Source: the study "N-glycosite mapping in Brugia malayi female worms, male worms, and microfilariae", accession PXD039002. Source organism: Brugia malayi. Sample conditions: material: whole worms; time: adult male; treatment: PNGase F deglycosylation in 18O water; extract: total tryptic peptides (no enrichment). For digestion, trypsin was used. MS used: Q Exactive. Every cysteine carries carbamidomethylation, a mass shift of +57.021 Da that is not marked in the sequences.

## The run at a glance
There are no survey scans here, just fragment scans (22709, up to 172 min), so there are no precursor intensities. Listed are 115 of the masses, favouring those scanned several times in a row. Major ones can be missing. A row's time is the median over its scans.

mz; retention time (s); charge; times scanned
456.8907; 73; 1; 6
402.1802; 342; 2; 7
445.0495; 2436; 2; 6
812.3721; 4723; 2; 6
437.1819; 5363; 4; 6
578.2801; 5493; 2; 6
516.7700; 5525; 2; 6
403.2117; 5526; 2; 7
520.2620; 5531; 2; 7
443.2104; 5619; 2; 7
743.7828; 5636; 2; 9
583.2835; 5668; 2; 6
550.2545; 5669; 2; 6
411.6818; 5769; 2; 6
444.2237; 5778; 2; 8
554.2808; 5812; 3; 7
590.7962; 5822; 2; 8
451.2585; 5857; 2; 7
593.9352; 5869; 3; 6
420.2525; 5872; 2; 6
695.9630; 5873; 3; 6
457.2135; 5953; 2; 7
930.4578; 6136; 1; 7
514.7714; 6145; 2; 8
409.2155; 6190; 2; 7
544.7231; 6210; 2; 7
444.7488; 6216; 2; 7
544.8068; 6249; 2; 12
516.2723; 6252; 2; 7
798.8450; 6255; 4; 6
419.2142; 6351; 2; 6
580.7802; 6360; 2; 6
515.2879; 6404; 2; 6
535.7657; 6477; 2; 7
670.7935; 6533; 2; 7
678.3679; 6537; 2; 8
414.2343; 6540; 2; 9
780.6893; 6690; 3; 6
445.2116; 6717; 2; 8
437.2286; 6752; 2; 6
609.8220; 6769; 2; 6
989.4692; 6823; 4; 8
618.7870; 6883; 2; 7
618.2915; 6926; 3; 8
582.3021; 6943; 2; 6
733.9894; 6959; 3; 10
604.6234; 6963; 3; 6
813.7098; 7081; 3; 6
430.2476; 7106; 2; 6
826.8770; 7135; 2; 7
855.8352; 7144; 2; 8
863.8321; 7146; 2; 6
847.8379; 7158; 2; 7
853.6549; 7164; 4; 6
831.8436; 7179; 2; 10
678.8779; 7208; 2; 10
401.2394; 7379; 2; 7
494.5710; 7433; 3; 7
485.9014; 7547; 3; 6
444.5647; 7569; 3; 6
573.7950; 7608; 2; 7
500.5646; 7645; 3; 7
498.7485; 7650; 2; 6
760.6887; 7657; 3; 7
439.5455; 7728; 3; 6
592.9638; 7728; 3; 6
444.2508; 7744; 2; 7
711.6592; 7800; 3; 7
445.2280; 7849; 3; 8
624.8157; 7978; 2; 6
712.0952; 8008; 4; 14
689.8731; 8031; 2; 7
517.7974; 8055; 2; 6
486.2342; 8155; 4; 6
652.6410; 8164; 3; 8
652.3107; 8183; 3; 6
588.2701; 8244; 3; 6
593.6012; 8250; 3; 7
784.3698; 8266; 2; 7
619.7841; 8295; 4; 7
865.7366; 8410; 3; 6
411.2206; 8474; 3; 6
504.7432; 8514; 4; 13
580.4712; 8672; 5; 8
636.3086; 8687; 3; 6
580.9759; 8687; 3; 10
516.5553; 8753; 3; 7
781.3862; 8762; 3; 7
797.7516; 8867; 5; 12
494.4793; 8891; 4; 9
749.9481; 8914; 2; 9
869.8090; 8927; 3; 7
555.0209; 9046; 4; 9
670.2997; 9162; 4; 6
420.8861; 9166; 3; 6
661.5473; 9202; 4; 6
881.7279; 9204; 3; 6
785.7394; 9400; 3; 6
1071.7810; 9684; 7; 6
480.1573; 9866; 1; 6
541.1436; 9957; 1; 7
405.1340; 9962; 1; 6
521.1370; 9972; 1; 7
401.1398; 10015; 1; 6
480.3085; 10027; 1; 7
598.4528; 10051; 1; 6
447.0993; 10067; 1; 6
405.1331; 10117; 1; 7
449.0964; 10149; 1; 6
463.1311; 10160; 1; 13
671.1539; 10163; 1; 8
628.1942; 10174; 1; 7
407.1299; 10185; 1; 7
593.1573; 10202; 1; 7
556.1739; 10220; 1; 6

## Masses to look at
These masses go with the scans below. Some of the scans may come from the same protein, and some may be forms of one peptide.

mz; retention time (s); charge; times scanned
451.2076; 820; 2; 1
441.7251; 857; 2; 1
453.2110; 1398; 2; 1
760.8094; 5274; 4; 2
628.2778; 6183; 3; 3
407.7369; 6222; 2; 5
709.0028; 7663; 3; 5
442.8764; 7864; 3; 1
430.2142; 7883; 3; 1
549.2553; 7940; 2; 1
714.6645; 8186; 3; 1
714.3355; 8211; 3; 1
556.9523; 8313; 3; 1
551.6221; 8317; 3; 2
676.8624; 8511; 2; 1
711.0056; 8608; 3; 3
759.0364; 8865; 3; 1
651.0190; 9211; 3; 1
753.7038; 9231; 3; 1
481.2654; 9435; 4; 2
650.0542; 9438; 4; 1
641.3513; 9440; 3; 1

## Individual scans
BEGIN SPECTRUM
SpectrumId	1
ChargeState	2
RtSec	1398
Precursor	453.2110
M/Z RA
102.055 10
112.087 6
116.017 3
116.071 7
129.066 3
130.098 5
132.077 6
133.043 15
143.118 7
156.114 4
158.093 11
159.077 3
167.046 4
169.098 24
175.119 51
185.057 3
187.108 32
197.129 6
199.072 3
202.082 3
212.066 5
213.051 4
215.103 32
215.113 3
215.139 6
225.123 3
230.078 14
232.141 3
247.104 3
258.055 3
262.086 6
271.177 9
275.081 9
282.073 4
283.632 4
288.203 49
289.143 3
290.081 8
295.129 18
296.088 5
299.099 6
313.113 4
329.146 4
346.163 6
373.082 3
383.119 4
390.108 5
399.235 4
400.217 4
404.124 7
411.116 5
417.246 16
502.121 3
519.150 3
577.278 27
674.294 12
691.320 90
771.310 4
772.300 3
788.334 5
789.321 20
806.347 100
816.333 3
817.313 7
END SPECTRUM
Peptide candidates:
  VDNCEIR, 99%
Source protein: peptidylprolyl isomerase (FKBP13, O96335)
Annotation:
  806.347 y6
  691.320 y5
  175.119 y1
  288.203 y2
  215.103 b2
  187.108 a2
  577.278 y4
  789.321 y6-NH3
  417.246 y3
  133.043 imm C(cam)
  230.078 int. DN
  674.294 y5-NH3
  158.093 y1-NH3
  102.055 imm E
  275.081 int. NC
  271.177 y2-NH3
  290.081 int. CE
  404.124 int. NCE
  262.086 int. CE-CO
  346.163 y5++
  112.087 imm R-NH3
  390.108 int. DNC
  788.334 y6-H2O
  399.235 y3-H2O
  329.146 b3
  400.217 y3-NH3
  519.150 int. DNCE
  202.082 int. DN-CO
  289.143 y4++

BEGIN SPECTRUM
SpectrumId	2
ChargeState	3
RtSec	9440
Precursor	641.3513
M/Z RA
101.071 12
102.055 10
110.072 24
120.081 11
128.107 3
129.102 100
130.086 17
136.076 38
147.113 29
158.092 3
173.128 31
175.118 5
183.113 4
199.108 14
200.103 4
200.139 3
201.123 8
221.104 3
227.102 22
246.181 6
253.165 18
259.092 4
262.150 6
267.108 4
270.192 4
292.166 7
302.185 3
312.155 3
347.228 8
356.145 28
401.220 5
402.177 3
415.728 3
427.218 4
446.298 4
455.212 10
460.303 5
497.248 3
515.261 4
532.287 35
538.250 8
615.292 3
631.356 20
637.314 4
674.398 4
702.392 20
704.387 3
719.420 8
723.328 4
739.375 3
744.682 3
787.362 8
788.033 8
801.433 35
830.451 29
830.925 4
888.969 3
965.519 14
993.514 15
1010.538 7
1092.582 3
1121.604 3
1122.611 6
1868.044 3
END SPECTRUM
Peptide candidates:
  LRFDVAQYKPEEVTVK, 99%
Source protein: BMA-HSP-25, isoform c (Bma-hsp-25, A0A4E9ERK7)
Annotation:
  129.102 y1-H2O
  136.076 imm Y
  801.433 y7
  532.287 b4
  173.128 int. VT-CO
  830.451 b7
  147.113 y1
  356.145 int. PEE
  227.102 int. PE
  702.392 b6
  631.356 b5
  253.165 b2-NH3
  130.086 y1-NH3
  993.514 b8
  965.519 a8
  199.108 int. PE-CO
  101.071 imm Q
  120.081 imm F
  102.055 imm E
  455.212 int. PEEV
  347.228 y3
  201.123 int. VT
  292.166 int. YK
  246.181 y2
  401.220 y7++
  674.398 a6
  446.298 y4
  515.261 b4-NH3
  270.192 b2
  200.103 int. AQ
  259.092 int. EE
  183.113 int. VT-H2O
  1121.604 b9
  704.387 y6
  1092.582 y9
  415.728 b7++

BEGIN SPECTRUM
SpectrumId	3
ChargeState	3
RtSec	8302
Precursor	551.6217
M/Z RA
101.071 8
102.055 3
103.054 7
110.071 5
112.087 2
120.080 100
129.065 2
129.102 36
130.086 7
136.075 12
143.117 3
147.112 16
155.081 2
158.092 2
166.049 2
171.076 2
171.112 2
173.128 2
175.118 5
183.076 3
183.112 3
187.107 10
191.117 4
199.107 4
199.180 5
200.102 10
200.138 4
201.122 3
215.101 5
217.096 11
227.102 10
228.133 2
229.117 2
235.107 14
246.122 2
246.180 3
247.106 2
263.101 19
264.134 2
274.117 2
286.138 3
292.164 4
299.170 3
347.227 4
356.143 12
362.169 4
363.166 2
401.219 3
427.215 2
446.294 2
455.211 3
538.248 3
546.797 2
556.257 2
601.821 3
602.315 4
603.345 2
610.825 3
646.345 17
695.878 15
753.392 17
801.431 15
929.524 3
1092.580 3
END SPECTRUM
Against scan 2, this peptide measures about 269.19 Da lighter. The peaks in common include that scan's y1, y2, y3, y4, y7, y7++ and y9. Moved by the same mass: scan 2's b4 to 263.101 (b2 here), b5 to 362.169 (b3 here).
Peptide candidates:
  FDVAQYKPEEVTVK, 99%
Source protein: BMA-HSP-25, isoform c (Bma-hsp-25, A0A4E9ERK7)
Annotation:
  120.080 imm F
  129.102 y1-H2O
  263.101 b2
  753.392 y13++
  646.345 y11++
  147.112 y1
  695.878 y12++
  801.431 y7
  235.107 a2
  136.075 imm Y
  356.143 int. PEE
  187.107 int. DV-CO
  200.102 int. AQ
  227.102 int. PE
  101.071 imm Q
  130.086 y1-NH3
  215.101 int. DV
  602.315 y10-NH3++
  362.169 b3
  292.164 int. YK
  199.107 int. PE-CO
  347.227 y3
  183.112 int. VT-H2O
  610.825 y10++
  246.180 y2
  102.055 imm E
  286.138 int. DVA
  929.524 y8
  401.219 y7++
  201.122 int. VT
  299.170 int. VAQ
  143.117 int. VA-CO
  601.821 y10-H2O++
  455.211 int. PEEV
  1092.580 y9
  173.128 int. VT-CO
  171.112 int. VA
  446.294 y4
  363.166 int. AQY
  546.797 y9++
  556.257 int. PEEVT
  229.117 int. EV

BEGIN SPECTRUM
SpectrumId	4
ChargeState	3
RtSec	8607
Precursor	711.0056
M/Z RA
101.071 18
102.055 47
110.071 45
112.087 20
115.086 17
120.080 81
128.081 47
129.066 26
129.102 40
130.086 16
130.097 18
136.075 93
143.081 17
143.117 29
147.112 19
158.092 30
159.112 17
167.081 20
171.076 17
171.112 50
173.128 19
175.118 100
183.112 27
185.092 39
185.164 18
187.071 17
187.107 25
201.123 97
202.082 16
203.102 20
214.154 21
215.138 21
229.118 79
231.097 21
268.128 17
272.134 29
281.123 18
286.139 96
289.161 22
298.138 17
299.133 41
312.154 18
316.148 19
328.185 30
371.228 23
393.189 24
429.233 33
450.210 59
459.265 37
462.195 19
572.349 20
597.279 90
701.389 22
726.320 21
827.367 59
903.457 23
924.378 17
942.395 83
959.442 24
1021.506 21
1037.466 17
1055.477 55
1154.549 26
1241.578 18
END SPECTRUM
Peptide candidates:
  IDVTPSNYSVLDTEFGSMR, 99%
Source protein: BMA-HSP-25, isoform c (Bma-hsp-25, A0A4E9ERK7)
Annotation:
  175.118 y1
  201.123 a2
  286.139 int. TPS
  136.075 imm Y
  597.279 y5
  942.395 y8
  120.080 imm F
  229.118 b2
  827.367 y7
  450.210 y4
  1055.477 y9
  102.055 imm E
  299.133 int. PSN
  185.092 int. PS
  429.233 b4
  158.092 y1-NH3
  328.185 b3
  1154.549 y10
  187.107 int. SV
  393.189 y3
  959.442 b9-H2O
  726.320 y6
  231.097 int. TE
  112.087 imm R-NH3
  203.102 int. TE-CO
  167.081 int. PS-H2O
  316.148 int. DVT
  462.195 int. PSNY
  281.123 int. PSN-H2O
  1241.578 y11
  924.378 y8-H2O
  298.138 int. DVT-H2O
  268.128 int. TPS-H2O
  1037.466 y9-H2O
  159.112 int. SV-CO
  202.082 int. SN

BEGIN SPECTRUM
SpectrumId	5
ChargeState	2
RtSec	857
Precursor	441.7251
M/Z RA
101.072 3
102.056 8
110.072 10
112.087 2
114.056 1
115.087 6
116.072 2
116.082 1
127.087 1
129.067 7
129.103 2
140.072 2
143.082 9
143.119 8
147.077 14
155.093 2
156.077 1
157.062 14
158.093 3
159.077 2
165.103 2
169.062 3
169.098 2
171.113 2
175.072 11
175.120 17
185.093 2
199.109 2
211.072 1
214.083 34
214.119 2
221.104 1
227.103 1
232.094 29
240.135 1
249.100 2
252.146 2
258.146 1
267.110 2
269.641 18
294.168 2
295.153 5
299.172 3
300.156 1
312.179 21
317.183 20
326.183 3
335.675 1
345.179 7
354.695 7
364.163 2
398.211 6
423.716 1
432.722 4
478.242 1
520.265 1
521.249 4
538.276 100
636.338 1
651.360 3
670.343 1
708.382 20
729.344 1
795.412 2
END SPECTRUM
Peptide candidates:
  SSGLPEHR, 99%
Source protein: dihydrolipoyllysine-residue acetyltransferase (bma-dlat-1, A0A0H5SLN9)
Annotation:
  538.276 y4
  214.083 b3-H2O
  232.094 b3
  312.179 y2
  317.183 a4
  708.382 y6
  269.641 y4++
  175.120 y1
  157.062 b2-H2O
  147.077 a2
  175.072 b2
  110.072 imm H
  143.119 int. GL-CO
  102.056 imm E
  345.179 b4
  354.695 y6++
  398.211 y7++
  295.153 y2-NH3
  432.722 parent-H2O++
  521.249 y4-NH3
  651.360 y5
  326.183 y5++
  158.093 y1-NH3
  364.163 int. PEH
  249.100 int. EH-H2O
  267.110 int. EH
  795.412 y7
  199.109 int. PE-CO
  171.113 int. GL
  294.168 y2-H2O
  112.087 imm R-NH3
  227.103 int. PE
  240.135 int. SGL-H2O
  258.146 int. SGL
  520.265 y4-H2O

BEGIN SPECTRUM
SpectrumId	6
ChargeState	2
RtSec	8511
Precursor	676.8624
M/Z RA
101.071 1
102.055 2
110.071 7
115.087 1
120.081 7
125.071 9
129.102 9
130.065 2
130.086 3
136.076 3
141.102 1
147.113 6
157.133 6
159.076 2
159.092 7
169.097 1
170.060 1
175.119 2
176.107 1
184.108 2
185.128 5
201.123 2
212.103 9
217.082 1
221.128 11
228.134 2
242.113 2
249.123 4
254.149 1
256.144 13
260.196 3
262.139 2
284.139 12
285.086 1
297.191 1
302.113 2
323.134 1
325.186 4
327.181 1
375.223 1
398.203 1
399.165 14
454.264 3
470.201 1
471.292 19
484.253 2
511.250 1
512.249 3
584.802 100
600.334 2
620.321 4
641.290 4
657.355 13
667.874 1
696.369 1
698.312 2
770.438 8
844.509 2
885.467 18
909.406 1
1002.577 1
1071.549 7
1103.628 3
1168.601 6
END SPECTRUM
Peptide candidates:
  LAPWDIGEPNLK, 99%
Source protein: C-type lectin domain-containing protein (Bm8663, A0A4E9F0Q6)
Annotation:
  584.802 y10++
  471.292 y4
  885.467 y8
  399.165 int. PWD
  657.355 y6
  256.144 int. PW-CO
  284.139 int. PW
  212.103 int. PN
  129.102 y1-H2O
  770.438 y7
  159.092 imm W
  1071.549 y9
  147.113 y1
  1168.601 y10
  157.133 a2
  185.128 b2
  620.321 y11++
  325.186 int. PNL
  454.264 y4-NH3
  260.196 y2
  512.249 int. PWDI
  130.086 y1-NH3
  302.113 int. WD
  698.312 int. PWDIGE
  102.055 imm E
  600.334 y5
  184.108 int. PN-CO
  228.134 int. NL
  470.201 int. APWD
  141.102 int. AP-CO
  169.097 int. AP
  696.369 b6

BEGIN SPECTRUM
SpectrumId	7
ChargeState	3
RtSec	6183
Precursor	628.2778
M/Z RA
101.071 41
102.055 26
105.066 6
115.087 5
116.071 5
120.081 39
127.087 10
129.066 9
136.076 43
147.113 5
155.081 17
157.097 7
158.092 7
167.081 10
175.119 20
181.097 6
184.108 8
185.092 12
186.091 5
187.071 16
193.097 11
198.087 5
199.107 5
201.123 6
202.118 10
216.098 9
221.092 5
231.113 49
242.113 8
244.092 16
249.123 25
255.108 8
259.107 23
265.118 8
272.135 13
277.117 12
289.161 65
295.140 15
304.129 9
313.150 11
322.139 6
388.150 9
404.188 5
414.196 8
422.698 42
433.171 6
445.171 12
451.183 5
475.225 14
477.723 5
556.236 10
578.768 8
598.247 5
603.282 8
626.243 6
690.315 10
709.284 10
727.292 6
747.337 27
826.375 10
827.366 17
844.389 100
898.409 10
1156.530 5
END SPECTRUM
Peptide candidates:
  EFEGYTPSQPGSQADNR, 99%
Source protein: BMA-HSP-25, isoform c (Bma-hsp-25, A0A4E9ERK7)
Annotation:
  844.389 y8
  289.161 y2
  136.076 imm Y
  422.698 y8++
  101.071 imm Q
  120.081 imm F
  747.337 y7
  102.055 a1
  249.123 a2
  259.107 b2-H2O
  175.119 y1
  155.081 int. PG
  827.366 y8-NH3
  187.071 int. EG
  295.140 int. PSQ-H2O
  475.225 y4
  272.135 y2-NH3
  445.171 b4-H2O
  185.092 int. PS
  277.117 b2
  313.150 int. PSQ
  193.097 int. GY-CO
  167.081 int. PS-H2O
  127.087 int. PG-CO
  709.284 b6-H2O
  826.375 y8-H2O
  690.315 y6
  556.236 int. PGSQAD
  304.129 int. GYT-H2O
  216.098 int. SQ
  388.150 b3-H2O
  603.282 y5
  242.113 int. PGS
  265.118 int. YT
  414.196 int. TPSQ
  578.768 y11++
  157.097 int. PS-CO
  158.092 y1-NH3
  727.292 b6
  181.097 int. TP-H2O
  626.243 b5
  322.139 int. GYT
  198.087 int. SQ-H2O
  404.188 y3
  477.723 y9-H2O++
  199.107 int. TP
  451.183 int. EGYT
  598.247 a5
  1156.530 y11
  221.092 int. GY

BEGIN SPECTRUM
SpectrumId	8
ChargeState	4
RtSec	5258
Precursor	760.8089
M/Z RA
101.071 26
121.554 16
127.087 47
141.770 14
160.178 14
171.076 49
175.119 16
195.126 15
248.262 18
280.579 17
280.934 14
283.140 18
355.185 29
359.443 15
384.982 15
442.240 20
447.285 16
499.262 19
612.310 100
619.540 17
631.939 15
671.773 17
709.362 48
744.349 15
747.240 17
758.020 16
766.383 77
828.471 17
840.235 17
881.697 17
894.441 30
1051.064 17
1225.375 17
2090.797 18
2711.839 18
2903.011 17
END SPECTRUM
Peptide candidates: unassigned

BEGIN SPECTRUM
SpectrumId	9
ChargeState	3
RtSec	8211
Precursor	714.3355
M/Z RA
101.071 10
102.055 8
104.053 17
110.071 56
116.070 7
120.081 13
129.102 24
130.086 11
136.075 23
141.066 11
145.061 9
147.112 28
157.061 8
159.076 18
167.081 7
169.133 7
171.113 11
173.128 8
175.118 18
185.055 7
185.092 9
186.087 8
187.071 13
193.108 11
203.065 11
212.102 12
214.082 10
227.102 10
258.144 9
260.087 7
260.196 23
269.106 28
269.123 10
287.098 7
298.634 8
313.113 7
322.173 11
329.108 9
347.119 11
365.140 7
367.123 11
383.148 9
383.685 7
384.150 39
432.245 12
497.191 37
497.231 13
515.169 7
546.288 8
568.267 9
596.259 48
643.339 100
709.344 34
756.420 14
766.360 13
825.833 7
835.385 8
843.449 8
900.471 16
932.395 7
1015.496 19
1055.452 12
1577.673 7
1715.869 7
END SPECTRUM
Peptide candidates:
  HMNNVLGSSDADGSLPNGDIK, 99%
Source protein: Uncharacterized protein (Bm876, A0A4E9FT34)
Annotation:
  643.339 y6
  110.071 imm H
  596.259 b5
  384.150 int. PNGD
  497.191 b4
  709.344 b6
  147.112 y1
  269.106 b2
  129.102 y1-H2O
  260.196 y2
  1015.496 y10
  159.076 int. DA-CO
  104.053 imm M
  900.471 y9
  756.420 y7
  187.071 int. DA
  766.360 b7
  497.231 int. PNGDI
  212.102 int. PN
  1055.452 b10
  432.245 y4
  203.065 int. SD
  130.086 y1-NH3
  347.119 int. GSSD
  171.113 int. LG
  322.173 y6++
  269.123 int. PNG
  258.144 int. LGS
  145.061 int. GS
  383.148 b3
  568.267 a5
  835.385 b8-H2O
  298.634 b5++
  546.288 y5
  843.449 y8
  365.140 b3-H2O
  932.395 b19-H2O++
  383.685 b7++
  185.055 int. SD-H2O
  287.098 int. NGD
  260.087 int. DGS

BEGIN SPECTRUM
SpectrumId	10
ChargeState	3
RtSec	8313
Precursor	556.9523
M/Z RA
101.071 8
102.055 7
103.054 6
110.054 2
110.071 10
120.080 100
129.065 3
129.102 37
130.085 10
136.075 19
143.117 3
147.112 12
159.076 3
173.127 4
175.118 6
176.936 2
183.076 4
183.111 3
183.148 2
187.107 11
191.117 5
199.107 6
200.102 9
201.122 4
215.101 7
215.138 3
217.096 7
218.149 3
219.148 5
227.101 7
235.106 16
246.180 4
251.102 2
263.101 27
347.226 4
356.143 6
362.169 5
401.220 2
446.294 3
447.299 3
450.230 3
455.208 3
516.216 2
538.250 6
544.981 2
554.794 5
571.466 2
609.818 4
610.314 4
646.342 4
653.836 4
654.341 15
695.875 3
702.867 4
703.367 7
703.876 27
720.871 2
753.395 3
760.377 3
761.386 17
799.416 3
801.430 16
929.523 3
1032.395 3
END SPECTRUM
Peptide candidates: no reliable match

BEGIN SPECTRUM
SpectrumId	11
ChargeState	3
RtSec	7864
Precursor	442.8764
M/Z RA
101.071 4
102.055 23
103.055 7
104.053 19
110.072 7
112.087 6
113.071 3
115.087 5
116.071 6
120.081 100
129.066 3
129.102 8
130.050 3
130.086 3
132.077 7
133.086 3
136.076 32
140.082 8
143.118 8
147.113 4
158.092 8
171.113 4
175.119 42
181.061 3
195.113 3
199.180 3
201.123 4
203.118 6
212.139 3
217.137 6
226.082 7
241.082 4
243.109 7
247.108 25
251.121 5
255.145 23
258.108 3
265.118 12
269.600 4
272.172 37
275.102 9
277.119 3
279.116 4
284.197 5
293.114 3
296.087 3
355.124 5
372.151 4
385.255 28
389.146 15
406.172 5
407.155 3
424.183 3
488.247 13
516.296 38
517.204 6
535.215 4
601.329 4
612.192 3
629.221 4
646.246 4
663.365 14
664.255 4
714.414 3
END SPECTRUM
Peptide candidates:
  EYNQEFMLPR, 99%
Source protein: BMA-HSP-25, isoform c (Bma-hsp-25, A0A4E9ERK7)
Annotation:
  120.081 imm F
  175.119 y1
  516.296 y4
  272.172 y2
  136.076 imm Y
  385.255 y3
  102.055 a1
  255.145 y2-NH3
  104.053 imm M
  389.146 b3-H2O
  663.365 y5
  265.118 a2
  275.102 b2-H2O
  158.092 y1-NH3
  243.109 int. NQ
  112.087 imm R-NH3
  517.204 b4-H2O
  251.121 int. FM-CO
  406.172 int. YNQ
  646.246 b5-H2O
  101.071 imm Q
  279.116 int. FM
  535.215 b4
  664.255 b5
  372.151 int. NQE
  293.114 b2
  258.108 int. QE
  407.155 b3
  277.119 int. EF
Apparently also in the isolation window: GLILPTDR [z=2] - b2 171.113, b3 284.197, y4 488.247, y5 601.329, y6 714.414

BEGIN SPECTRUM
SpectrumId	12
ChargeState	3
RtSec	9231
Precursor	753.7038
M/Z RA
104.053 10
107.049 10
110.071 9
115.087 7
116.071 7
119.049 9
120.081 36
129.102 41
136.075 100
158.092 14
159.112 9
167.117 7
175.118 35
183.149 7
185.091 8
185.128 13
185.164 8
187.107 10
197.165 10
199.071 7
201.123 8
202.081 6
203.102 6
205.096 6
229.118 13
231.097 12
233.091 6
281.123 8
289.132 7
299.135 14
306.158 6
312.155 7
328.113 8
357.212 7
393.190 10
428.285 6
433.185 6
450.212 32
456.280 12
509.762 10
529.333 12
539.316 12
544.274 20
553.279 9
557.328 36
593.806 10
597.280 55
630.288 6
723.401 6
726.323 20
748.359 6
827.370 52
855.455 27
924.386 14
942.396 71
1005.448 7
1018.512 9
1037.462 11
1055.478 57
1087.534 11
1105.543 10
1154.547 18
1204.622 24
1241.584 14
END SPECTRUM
Compared with scan 4, the neutral mass is about 128.09 Da heavier. Shared peaks include that scan's y4, y5, y6, y7, y8, y9, y10 and y11. Shifted by that mass: that scan's b2 to 357.212 (b3 here), b3 to 456.280 (b4 here), b4 to 557.328 (b5 here).
Peptide candidates:
  KIDVTPSNYSVLDTEFGSMR, 99%
Source protein: BMA-HSP-25, isoform c (Bma-hsp-25, A0A4E9ERK7)
Annotation:
  136.075 imm Y
  942.396 y8
  1055.478 y9
  597.280 y5
  827.370 y7
  557.328 b5
  120.081 imm F
  175.118 y1
  450.212 y4
  855.455 b8
  1204.622 b11
  544.274 b10-H2O++
  726.323 y6
  1154.547 y10
  299.135 int. PSN
  924.386 y8-H2O
  158.092 y1-NH3
  1241.584 y11
  229.118 int. ID
  529.333 a5
  539.316 b5-H2O
  456.280 b4
  231.097 int. TE
  1087.534 b10-H2O
  1037.462 y9-H2O
  509.762 b9++
  593.806 b11-H2O++
  1105.543 b10
  104.053 imm M
  187.107 int. SV
  393.190 y3
  159.112 int. SV-CO
  553.279 b10++
  1018.512 b9
  201.123 int. VT
  281.123 int. PSN-H2O
  185.091 int. PS
  289.132 y2-NH3
  357.212 b3
  428.285 a4
  306.158 y2
  723.401 b7-H2O
  202.081 int. SN
  433.185 y4-NH3
  205.096 int. FG
  203.102 int. TE-CO

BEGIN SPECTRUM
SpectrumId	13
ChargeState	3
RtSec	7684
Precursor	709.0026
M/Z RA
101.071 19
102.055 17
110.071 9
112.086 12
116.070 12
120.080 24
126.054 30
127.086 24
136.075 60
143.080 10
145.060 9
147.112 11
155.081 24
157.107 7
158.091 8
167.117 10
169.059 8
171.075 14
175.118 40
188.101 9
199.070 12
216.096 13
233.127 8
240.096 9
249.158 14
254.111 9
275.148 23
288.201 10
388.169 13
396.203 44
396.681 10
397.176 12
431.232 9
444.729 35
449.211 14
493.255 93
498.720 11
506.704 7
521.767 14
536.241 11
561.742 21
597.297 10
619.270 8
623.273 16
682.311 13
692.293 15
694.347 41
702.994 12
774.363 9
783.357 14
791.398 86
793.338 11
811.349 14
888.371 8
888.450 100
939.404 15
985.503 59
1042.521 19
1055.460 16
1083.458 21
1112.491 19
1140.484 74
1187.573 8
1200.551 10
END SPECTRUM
Peptide candidates:
  RYESSSTQGSGPPPPSSTFR, 99%
Source protein: BMA-HSP-25, isoform c (Bma-hsp-25, A0A4E9ERK7)
Annotation:
  888.450 y8
  493.255 y9++
  791.398 y7
  1140.484 b11
  136.075 imm Y
  985.503 y9
  396.203 y7++
  694.347 y6
  175.118 y1
  444.729 y8++
  127.086 int. GP-CO
  120.080 imm F
  155.081 int. GP
  1083.458 b10
  561.742 b11-H2O++
  1042.521 y10
  1112.491 a11
  101.071 imm Q
  102.055 imm E
  623.273 b5
  1055.460 a10
  692.293 b6-H2O
  939.404 b8
  449.211 b3
  811.349 b7
  783.357 a7
  521.767 y10++
  397.176 b7-H2O++
  112.086 imm R-NH3
  702.994 parent-H2O+++
  793.338 b7-H2O
  536.241 b4
  498.720 b9++
  597.297 y5
  145.060 int. GS
  158.091 y1-NH3
  619.270 b12++
  157.107 y1-H2O

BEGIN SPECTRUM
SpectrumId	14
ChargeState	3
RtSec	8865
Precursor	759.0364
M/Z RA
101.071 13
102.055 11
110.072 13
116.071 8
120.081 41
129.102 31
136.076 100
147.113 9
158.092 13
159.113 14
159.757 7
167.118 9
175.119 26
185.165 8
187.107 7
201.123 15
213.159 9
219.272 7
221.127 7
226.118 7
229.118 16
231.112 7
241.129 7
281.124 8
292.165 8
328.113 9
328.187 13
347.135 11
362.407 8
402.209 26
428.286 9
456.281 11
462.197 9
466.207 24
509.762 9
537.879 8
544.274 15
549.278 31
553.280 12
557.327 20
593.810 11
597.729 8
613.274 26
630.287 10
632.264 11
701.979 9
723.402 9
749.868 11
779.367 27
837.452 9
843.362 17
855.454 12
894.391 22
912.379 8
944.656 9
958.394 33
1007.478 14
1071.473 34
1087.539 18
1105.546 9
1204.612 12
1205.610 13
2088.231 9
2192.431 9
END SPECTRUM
Relative to scan 12, the neutral mass is about 16.00 Da heavier. Recurring here: that scan's b4, b5, b8, b9++, b10, b10++, b11 and y1. Shifted by that mass: that scan's y4 to 466.207, y5 to 613.274, y7 to 843.362, y8 to 958.394, y9 to 1071.473.
Peptide candidates:
  KIDVTPSNYSVLDTEFGSM(+15.99)R, 99%
Source protein: BMA-HSP-25, isoform c (Bma-hsp-25, A0A4E9ERK7)
Annotation:
  136.076 imm Y
  120.081 imm F
  1071.473 y9
  958.394 y8
  549.278 y5-CH4SO
  779.367 y7-CH4SO
  402.209 y4-CH4SO
  613.274 y5
  175.119 y1
  466.207 y4
  894.391 y8-CH4SO
  557.327 b5
  1087.539 b10-H2O
  843.362 y7
  229.118 int. ID
  201.123 int. VT
  544.274 b10-H2O++
  159.113 int. SV-CO
  1007.478 y9-CH4SO
  1205.610 b11 13C
  328.187 int. IDV
  158.092 y1-NH3
  553.280 b10++
  1204.612 b11
  855.454 b8
  456.281 b4
  593.810 b11-H2O++
  102.055 imm E
  509.762 b9++
  837.452 b8-H2O
  213.159 int. VL
  462.197 int. PSNY
  428.286 a4
  1105.546 b10
  723.402 b7-H2O
  185.165 int. VL-CO
  187.107 int. SV

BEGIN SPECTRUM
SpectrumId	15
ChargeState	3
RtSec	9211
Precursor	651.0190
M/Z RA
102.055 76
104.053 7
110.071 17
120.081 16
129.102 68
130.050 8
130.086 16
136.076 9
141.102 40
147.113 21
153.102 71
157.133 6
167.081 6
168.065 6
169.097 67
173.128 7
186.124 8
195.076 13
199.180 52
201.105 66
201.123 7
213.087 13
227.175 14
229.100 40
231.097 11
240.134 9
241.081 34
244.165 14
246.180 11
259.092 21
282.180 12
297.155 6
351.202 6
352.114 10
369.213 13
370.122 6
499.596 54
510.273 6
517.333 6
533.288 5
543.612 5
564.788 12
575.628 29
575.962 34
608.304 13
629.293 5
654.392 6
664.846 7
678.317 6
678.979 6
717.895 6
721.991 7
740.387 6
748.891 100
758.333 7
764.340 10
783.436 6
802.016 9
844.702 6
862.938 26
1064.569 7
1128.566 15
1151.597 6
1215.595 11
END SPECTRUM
Peptide candidates:
  LIPMPALSPTM(+15.99)EHGTIVK, 99%
Source protein: dihydrolipoyllysine-residue acetyltransferase (bma-dlat-1, A0A0H5SLN9)
Annotation:
  748.891 y14++
  102.055 imm E
  129.102 y1-H2O
  199.180 a2
  575.962 y16+++ 13C
  575.628 y16+++
  862.938 y16++
  147.113 y1
  110.071 imm H
  130.086 y1-NH3
  1128.566 y10
  227.175 b2
  608.304 y11++
  369.213 int. PALS
  564.788 y10++
  282.180 int. PAL
  246.180 y2
  1215.595 y11
  664.846 y12++
  104.053 imm M
  1064.569 y10-CH4SO
  510.273 int. PMPAL
  654.392 y6
  517.333 y5
  1151.597 y11-CH4SO
  783.436 y7

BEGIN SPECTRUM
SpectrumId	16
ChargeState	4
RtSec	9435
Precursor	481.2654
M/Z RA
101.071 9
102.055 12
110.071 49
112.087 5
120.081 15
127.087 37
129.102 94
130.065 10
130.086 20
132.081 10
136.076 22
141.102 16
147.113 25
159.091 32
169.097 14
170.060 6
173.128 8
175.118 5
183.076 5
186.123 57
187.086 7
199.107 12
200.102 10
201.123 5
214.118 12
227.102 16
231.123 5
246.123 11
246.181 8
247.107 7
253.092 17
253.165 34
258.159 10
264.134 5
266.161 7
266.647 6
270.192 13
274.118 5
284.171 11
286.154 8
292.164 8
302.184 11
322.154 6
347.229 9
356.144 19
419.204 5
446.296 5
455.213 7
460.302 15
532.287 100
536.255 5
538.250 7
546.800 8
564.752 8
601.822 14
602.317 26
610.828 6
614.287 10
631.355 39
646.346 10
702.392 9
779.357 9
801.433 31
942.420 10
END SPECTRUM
Same neutral mass as scan 2, at another charge and at about the same time. The peaks in common include scan 2's b4, b5, b6, y1, y2, y3, y4 and y7.
Peptide candidates:
  LRFDVAQYKPEEVTVK, 99%
Source protein: BMA-HSP-25, isoform c (Bma-hsp-25, A0A4E9ERK7)
Annotation:
  532.287 b4
  129.102 y1-H2O
  631.355 b5
  127.087 b2-NH3++
  253.165 b2-NH3
  801.433 y7
  602.317 y10-NH3++
  147.113 y1
  136.076 imm Y
  130.086 y1-NH3
  356.144 int. PEE
  227.102 int. PE
  120.081 imm F
  601.822 y10-H2O++
  270.192 b2
  102.055 imm E
  199.107 int. PE-CO
  200.102 int. AQ
  646.346 y11++
  347.229 y3
  702.392 b6
  101.071 imm Q
  173.128 int. VT-CO
  546.800 y9++
  292.164 int. YK
  246.181 y2
  455.213 int. PEEV
  266.647 b4++
  610.828 y10++
  446.296 y4
  419.204 int. RFD
  201.123 int. VT
  112.087 imm R-NH3

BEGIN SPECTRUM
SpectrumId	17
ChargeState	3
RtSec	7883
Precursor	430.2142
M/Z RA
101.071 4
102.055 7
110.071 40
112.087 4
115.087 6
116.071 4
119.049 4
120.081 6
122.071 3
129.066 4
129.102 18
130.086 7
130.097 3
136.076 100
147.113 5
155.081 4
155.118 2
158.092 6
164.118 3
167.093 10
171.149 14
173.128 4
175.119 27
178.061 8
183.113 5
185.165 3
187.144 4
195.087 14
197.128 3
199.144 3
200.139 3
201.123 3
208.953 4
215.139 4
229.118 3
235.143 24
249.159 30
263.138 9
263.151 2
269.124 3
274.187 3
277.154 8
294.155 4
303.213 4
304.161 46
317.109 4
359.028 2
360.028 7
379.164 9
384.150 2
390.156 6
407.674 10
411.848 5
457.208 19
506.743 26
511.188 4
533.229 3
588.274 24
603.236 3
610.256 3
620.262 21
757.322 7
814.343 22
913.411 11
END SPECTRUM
Peptide candidates:
  IYVVGHSNDER, 99%
Source protein: Cuticlin 1, putative (Bma-cutl-14, A0A4E9FQA4)
Annotation:
  136.076 imm Y
  304.161 y2
  110.071 imm H
  249.159 a2
  175.119 y1
  506.743 y9++
  588.274 y10++
  235.143 int. YV-CO
  814.343 y7
  620.262 y5
  457.208 y8++
  195.087 int. GH
  171.149 int. VV-CO
  913.411 y8
  407.674 y7++
  167.093 int. GH-CO
  263.138 int. YV
  379.164 y6++
  277.154 b2
  757.322 y6
  102.055 imm E
  158.092 y1-NH3
  112.087 imm R-NH3
  294.155 int. VGH
  317.109 int. SND
  199.144 int. VV
  533.229 y4
  603.236 y5-NH3

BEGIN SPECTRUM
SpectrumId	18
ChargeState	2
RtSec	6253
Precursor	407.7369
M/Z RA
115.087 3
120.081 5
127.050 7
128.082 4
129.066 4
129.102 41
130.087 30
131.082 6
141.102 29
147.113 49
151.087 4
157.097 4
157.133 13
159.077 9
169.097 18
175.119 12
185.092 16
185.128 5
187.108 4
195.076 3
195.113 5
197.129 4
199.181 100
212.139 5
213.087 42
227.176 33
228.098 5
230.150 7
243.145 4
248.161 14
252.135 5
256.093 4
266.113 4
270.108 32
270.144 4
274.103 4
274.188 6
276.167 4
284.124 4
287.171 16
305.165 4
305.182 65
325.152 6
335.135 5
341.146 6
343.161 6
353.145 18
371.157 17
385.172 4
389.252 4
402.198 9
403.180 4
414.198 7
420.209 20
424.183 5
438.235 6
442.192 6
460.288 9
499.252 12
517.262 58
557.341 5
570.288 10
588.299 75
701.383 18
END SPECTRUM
Peptide candidates:
  ILAPDGTK, 99%
Source protein: dihydrolipoyllysine-residue acetyltransferase (bma-dlat-1, A0A0H5SLN9)
Annotation:
  199.181 a2
  588.299 y6
  305.182 y3
  517.262 y5
  147.113 y1
  213.087 int. PD
  129.102 y1-H2O
  227.176 b2
  270.108 int. PDG
  130.087 y1-NH3
  141.102 int. AP-CO
  420.209 y4
  169.097 int. AP
  701.383 y7
  371.157 int. PDGT
  287.171 y3-H2O
  185.092 int. PD-CO
  248.161 y2
  157.133 int. LA-CO
  499.252 y5-H2O
  570.288 y6-H2O
  159.077 int. GT
  402.198 y4-H2O
  230.150 y2-H2O
  341.146 int. APDG
  131.082 int. GT-CO
  185.128 int. LA
  256.093 int. DGT-H2O
  403.180 y4-NH3
  274.103 int. DGT
  284.124 int. APD

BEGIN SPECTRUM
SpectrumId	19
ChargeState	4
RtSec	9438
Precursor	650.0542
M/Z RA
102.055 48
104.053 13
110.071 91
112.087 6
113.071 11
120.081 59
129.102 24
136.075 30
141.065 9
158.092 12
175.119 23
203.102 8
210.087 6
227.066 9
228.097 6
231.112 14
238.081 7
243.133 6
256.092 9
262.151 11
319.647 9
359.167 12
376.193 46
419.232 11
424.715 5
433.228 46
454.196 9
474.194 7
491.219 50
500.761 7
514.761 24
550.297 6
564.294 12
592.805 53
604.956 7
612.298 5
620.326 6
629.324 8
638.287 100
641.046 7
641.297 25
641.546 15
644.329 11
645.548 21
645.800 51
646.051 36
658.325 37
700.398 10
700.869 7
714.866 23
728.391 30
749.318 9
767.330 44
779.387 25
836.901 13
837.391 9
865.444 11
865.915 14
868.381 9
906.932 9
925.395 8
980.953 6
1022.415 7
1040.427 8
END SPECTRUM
Peptide candidates:
  KGDTLNVHYVGMLEDGTEFDNSR, 99%
Source protein: peptidylprolyl isomerase (FKBP13, O96335)
Annotation:
  638.287 y5
  110.071 imm H
  120.081 imm F
  592.805 b11++
  645.800 parent-NH3++++
  491.219 y4
  102.055 imm E
  376.193 y3
  433.228 b8++
  767.330 y6
  658.325 b12++
  646.051 parent-NH3++++ 13C
  136.075 imm Y
  728.391 b7
  779.387 b14++
  514.761 b9++
  714.866 b13++
  175.119 y1
  645.548 parent-H2O++++
  836.901 b15++
  104.053 imm M
  564.294 b10++
  158.092 y1-NH3
  359.167 y3-NH3
  865.444 b8
  262.151 y2
  700.398 a7
  749.318 y6-H2O
  454.196 y8-H2O++
  868.381 y7
  319.647 y5++
  906.932 b17-H2O++
  1040.427 y9
  925.395 y8
  629.324 b6
  1022.415 y9-H2O
  474.194 y4-NH3
  243.133 int. LE
  112.087 imm R-NH3
  424.715 b8-NH3++
  612.298 b6-NH3

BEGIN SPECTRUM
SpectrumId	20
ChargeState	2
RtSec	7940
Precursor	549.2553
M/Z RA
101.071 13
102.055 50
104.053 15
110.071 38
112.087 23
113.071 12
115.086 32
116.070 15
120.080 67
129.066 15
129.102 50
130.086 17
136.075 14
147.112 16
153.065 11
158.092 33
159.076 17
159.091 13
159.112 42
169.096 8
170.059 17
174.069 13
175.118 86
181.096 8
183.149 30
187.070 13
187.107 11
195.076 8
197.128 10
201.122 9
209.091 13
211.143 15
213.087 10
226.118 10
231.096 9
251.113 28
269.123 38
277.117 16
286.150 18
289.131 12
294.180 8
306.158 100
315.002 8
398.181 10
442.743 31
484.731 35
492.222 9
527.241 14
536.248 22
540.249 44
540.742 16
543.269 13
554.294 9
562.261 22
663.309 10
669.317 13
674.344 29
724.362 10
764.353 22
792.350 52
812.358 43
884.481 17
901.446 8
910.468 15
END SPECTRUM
Peptide candidates:
  ERFETEMR, 99%
Source protein: BMA-HSP-25, isoform c (Bma-hsp-25, A0A4E9ERK7)
Annotation:
  306.158 y2
  175.118 y1
  120.080 imm F
  792.350 b6
  102.055 a1
  540.249 parent-H2O++
  812.358 y6
  269.123 b2-NH3
  484.731 y7++
  158.092 y1-NH3
  112.087 imm R-NH3
  764.353 a6
  536.248 y4
  562.261 b4
  286.150 b2
  277.117 int. FE
  540.742 parent-NH3++
  104.053 imm M
  289.131 y2-NH3
  213.087 int. ET-H2O
  663.309 b5
  231.096 int. ET

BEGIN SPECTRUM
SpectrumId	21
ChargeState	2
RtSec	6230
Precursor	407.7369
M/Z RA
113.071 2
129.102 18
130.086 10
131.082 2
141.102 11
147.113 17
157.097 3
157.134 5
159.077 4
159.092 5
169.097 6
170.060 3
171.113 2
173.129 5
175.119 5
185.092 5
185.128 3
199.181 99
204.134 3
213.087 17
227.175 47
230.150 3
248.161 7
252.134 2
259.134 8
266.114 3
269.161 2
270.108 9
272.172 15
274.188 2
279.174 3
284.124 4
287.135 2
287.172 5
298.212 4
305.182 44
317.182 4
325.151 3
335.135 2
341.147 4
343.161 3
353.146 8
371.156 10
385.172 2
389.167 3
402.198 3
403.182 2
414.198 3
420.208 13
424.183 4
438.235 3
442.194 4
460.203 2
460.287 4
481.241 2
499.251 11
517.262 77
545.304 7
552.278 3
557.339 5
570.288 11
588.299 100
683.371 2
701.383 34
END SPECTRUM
The same precursor as scan 18 and at about the same time. Recurring here: that scan's b2, y1, y2, y3, y4, y5, y6 and y7.
Peptide candidates:
  ILAPDGTK, 99%
Source protein: dihydrolipoyllysine-residue acetyltransferase (bma-dlat-1, A0A0H5SLN9)
Annotation:
  588.299 y6
  199.181 a2
  517.262 y5
  227.175 b2
  305.182 y3
  701.383 y7
  129.102 y1-H2O
  213.087 int. PD
  147.113 y1
  420.208 y4
  570.288 y6-H2O
  499.251 y5-H2O
  141.102 int. AP-CO
  130.086 y1-NH3
  371.156 int. PDGT
  270.108 int. PDG
  259.134 y5++
  248.161 y2
  169.097 int. AP
  287.172 y3-H2O
  185.092 int. PD-CO
  157.134 int. LA-CO
  159.077 int. GT
  298.212 b3
  284.124 int. APD
  341.147 int. APDG
  402.198 y4-H2O
  230.150 y2-H2O
  185.128 int. LA
  131.082 int. GT-CO
  403.182 y4-NH3
  683.371 y7-H2O

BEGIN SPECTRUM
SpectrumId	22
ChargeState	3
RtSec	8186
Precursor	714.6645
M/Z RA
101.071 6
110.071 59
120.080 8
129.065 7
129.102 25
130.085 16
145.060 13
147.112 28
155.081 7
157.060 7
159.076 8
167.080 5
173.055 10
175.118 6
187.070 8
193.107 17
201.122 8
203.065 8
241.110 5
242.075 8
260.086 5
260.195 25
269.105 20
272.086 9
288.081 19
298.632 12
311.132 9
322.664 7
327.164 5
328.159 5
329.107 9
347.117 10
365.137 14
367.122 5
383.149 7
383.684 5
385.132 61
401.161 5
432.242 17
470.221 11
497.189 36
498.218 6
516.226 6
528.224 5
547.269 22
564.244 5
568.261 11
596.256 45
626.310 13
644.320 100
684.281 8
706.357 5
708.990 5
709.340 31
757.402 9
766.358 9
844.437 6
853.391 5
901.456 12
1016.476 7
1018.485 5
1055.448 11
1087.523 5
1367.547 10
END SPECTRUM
Compared with scan 9, this peptide measures about 0.99 Da heavier. Shared peaks include scan 9's b5++, b6, b7, b7++, b10, y1, y2 and y4. Moved by the same mass, divided by the ion's charge: scan 9's y5 to 547.269, y6 to 644.320, y6++ to 322.664, y7 to 757.402, y8 to 844.437.
Peptide candidates:
  HMNNVLGSSDADGSLPN(+0.98)GDIK, 99%
Source protein: Uncharacterized protein (Bm876, A0A4E9FT34)
Annotation:
  644.320 y6
  385.132 int. PN(+0.98)GD
  110.071 imm H
  596.256 b5
  497.189 b4
  709.340 b6
  147.112 y1
  260.195 y2
  129.102 y1-H2O
  547.269 y5
  269.105 b2
  288.081 int. N(+0.98)GD
  432.242 y4
  130.085 y1-NH3
  365.137 b3-H2O
  145.060 int. GS
  626.310 y6-H2O
  298.632 b5++
  901.456 y9
  1055.448 b10
  568.261 a5
  1367.547 b14-H2O
  173.055 int. DG
  347.117 int. GSSD
  766.358 b7
  757.402 y7
  159.076 int. DA-CO
  203.065 int. SD
  201.122 int. SL
  187.070 int. DA
  242.075 int. DGS-H2O
  684.281 b14-H2O++
  322.664 y6++
  1016.476 y10
  383.149 b3
  844.437 y8
  498.218 int. PN(+0.98)GDI
  328.159 int. NNV
  260.086 int. DGS
  383.684 b7++
  241.110 a2
  528.224 b10++
  1087.523 y11
  853.391 b8
  401.161 int. N(+0.98)GDI

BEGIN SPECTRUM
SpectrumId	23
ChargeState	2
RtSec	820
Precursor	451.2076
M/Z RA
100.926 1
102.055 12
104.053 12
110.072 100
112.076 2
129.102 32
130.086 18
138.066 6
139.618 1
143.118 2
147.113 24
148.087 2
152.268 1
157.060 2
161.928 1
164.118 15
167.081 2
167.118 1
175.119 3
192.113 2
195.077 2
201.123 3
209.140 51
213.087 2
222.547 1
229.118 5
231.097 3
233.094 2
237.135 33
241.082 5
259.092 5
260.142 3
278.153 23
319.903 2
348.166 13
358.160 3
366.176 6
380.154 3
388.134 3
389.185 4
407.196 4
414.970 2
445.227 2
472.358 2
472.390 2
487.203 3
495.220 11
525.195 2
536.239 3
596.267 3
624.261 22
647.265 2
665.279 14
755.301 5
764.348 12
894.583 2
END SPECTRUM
Peptide candidates:
  HVEEEMK, 99%
Source protein: BMA-HSP-25, isoform c (Bma-hsp-25, A0A4E9ERK7)
Annotation:
  110.072 imm H
  209.140 a2
  237.135 b2
  129.102 y1-H2O
  147.113 y1
  278.153 y2
  624.261 b5
  130.086 y1-NH3
  665.279 y5
  348.166 b3-H2O
  764.348 y6
  104.053 imm M
  102.055 imm E
  495.220 b4
  366.176 b3
  755.301 b6
  241.082 int. EE-H2O
  229.118 int. VE
  259.092 int. EE
  407.196 y3
  389.185 y3-H2O
  388.134 int. EEE
  596.267 a5
  201.123 int. VE-CO
  358.160 int. VEE
  260.142 y2-H2O
  487.203 int. VEEE
  231.097 int. EE-CO
  536.239 y4
  647.265 y5-H2O

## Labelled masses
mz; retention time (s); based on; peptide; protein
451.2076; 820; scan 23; HVEEEMK; Bma-hsp-25
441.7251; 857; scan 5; SSGLPEHR; bma-dlat-1
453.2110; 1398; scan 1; VDNCEIR; FKBP13
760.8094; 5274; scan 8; no label; -
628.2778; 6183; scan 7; EFEGYTPSQPGSQADNR; Bma-hsp-25
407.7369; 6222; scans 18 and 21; ILAPDGTK; bma-dlat-1
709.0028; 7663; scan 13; RYESSSTQGSGPPPPSSTFR; Bma-hsp-25
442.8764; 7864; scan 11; EYNQEFMLPR; Bma-hsp-25
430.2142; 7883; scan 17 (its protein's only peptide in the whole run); IYVVGHSNDER; Bma-cutl-14 (rests on one peptide)
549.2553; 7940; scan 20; ERFETEMR; Bma-hsp-25
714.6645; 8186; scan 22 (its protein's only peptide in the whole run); HMNNVLGSSDADGSLPN(+0.98)GDIK; Bm876 (rests on one peptide)
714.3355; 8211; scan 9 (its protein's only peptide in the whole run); HMNNVLGSSDADGSLPNGDIK; Bm876 (rests on one peptide)
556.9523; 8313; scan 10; no label; -
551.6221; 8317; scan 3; FDVAQYKPEEVTVK; Bma-hsp-25
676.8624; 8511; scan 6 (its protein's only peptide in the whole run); LAPWDIGEPNLK; C-type lectin domain-containing protein (A0A4E9F0Q6) (rests on one peptide)
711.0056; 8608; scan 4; IDVTPSNYSVLDTEFGSMR; Bma-hsp-25
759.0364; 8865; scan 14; KIDVTPSNYSVLDTEFGSM(+15.99)R; Bma-hsp-25
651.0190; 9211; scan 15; LIPMPALSPTM(+15.99)EHGTIVK; bma-dlat-1
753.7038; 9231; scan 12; KIDVTPSNYSVLDTEFGSMR; Bma-hsp-25
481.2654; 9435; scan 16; LRFDVAQYKPEEVTVK; Bma-hsp-25
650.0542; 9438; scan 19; KGDTLNVHYVGMLEDGTEFDNSR; FKBP13
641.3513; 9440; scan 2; LRFDVAQYKPEEVTVK; Bma-hsp-25

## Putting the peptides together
- Scans 1 and 19: 2 peptides of peptidylprolyl isomerase (FKBP13, O96335). These scans cover residues 34-40 and 43-65 of its 137 residues.
- Scans 2, 3, 4, 7, 11, 12, 13, 14, 16, 20 and 23: 9 peptides of BMA-HSP-25, isoform c (Bma-hsp-25, A0A4E9ERK7). These scans cover residues 6-40, 45-61, 72-91, 131-146 and 170-179 of its 209 residues.
- Scans 5, 15, 18 and 21: 3 peptides of dihydrolipoyllysine-residue acetyltransferase (bma-dlat-1, A0A0H5SLN9). These scans cover residues 82-107 and 145-152 of its 588 residues.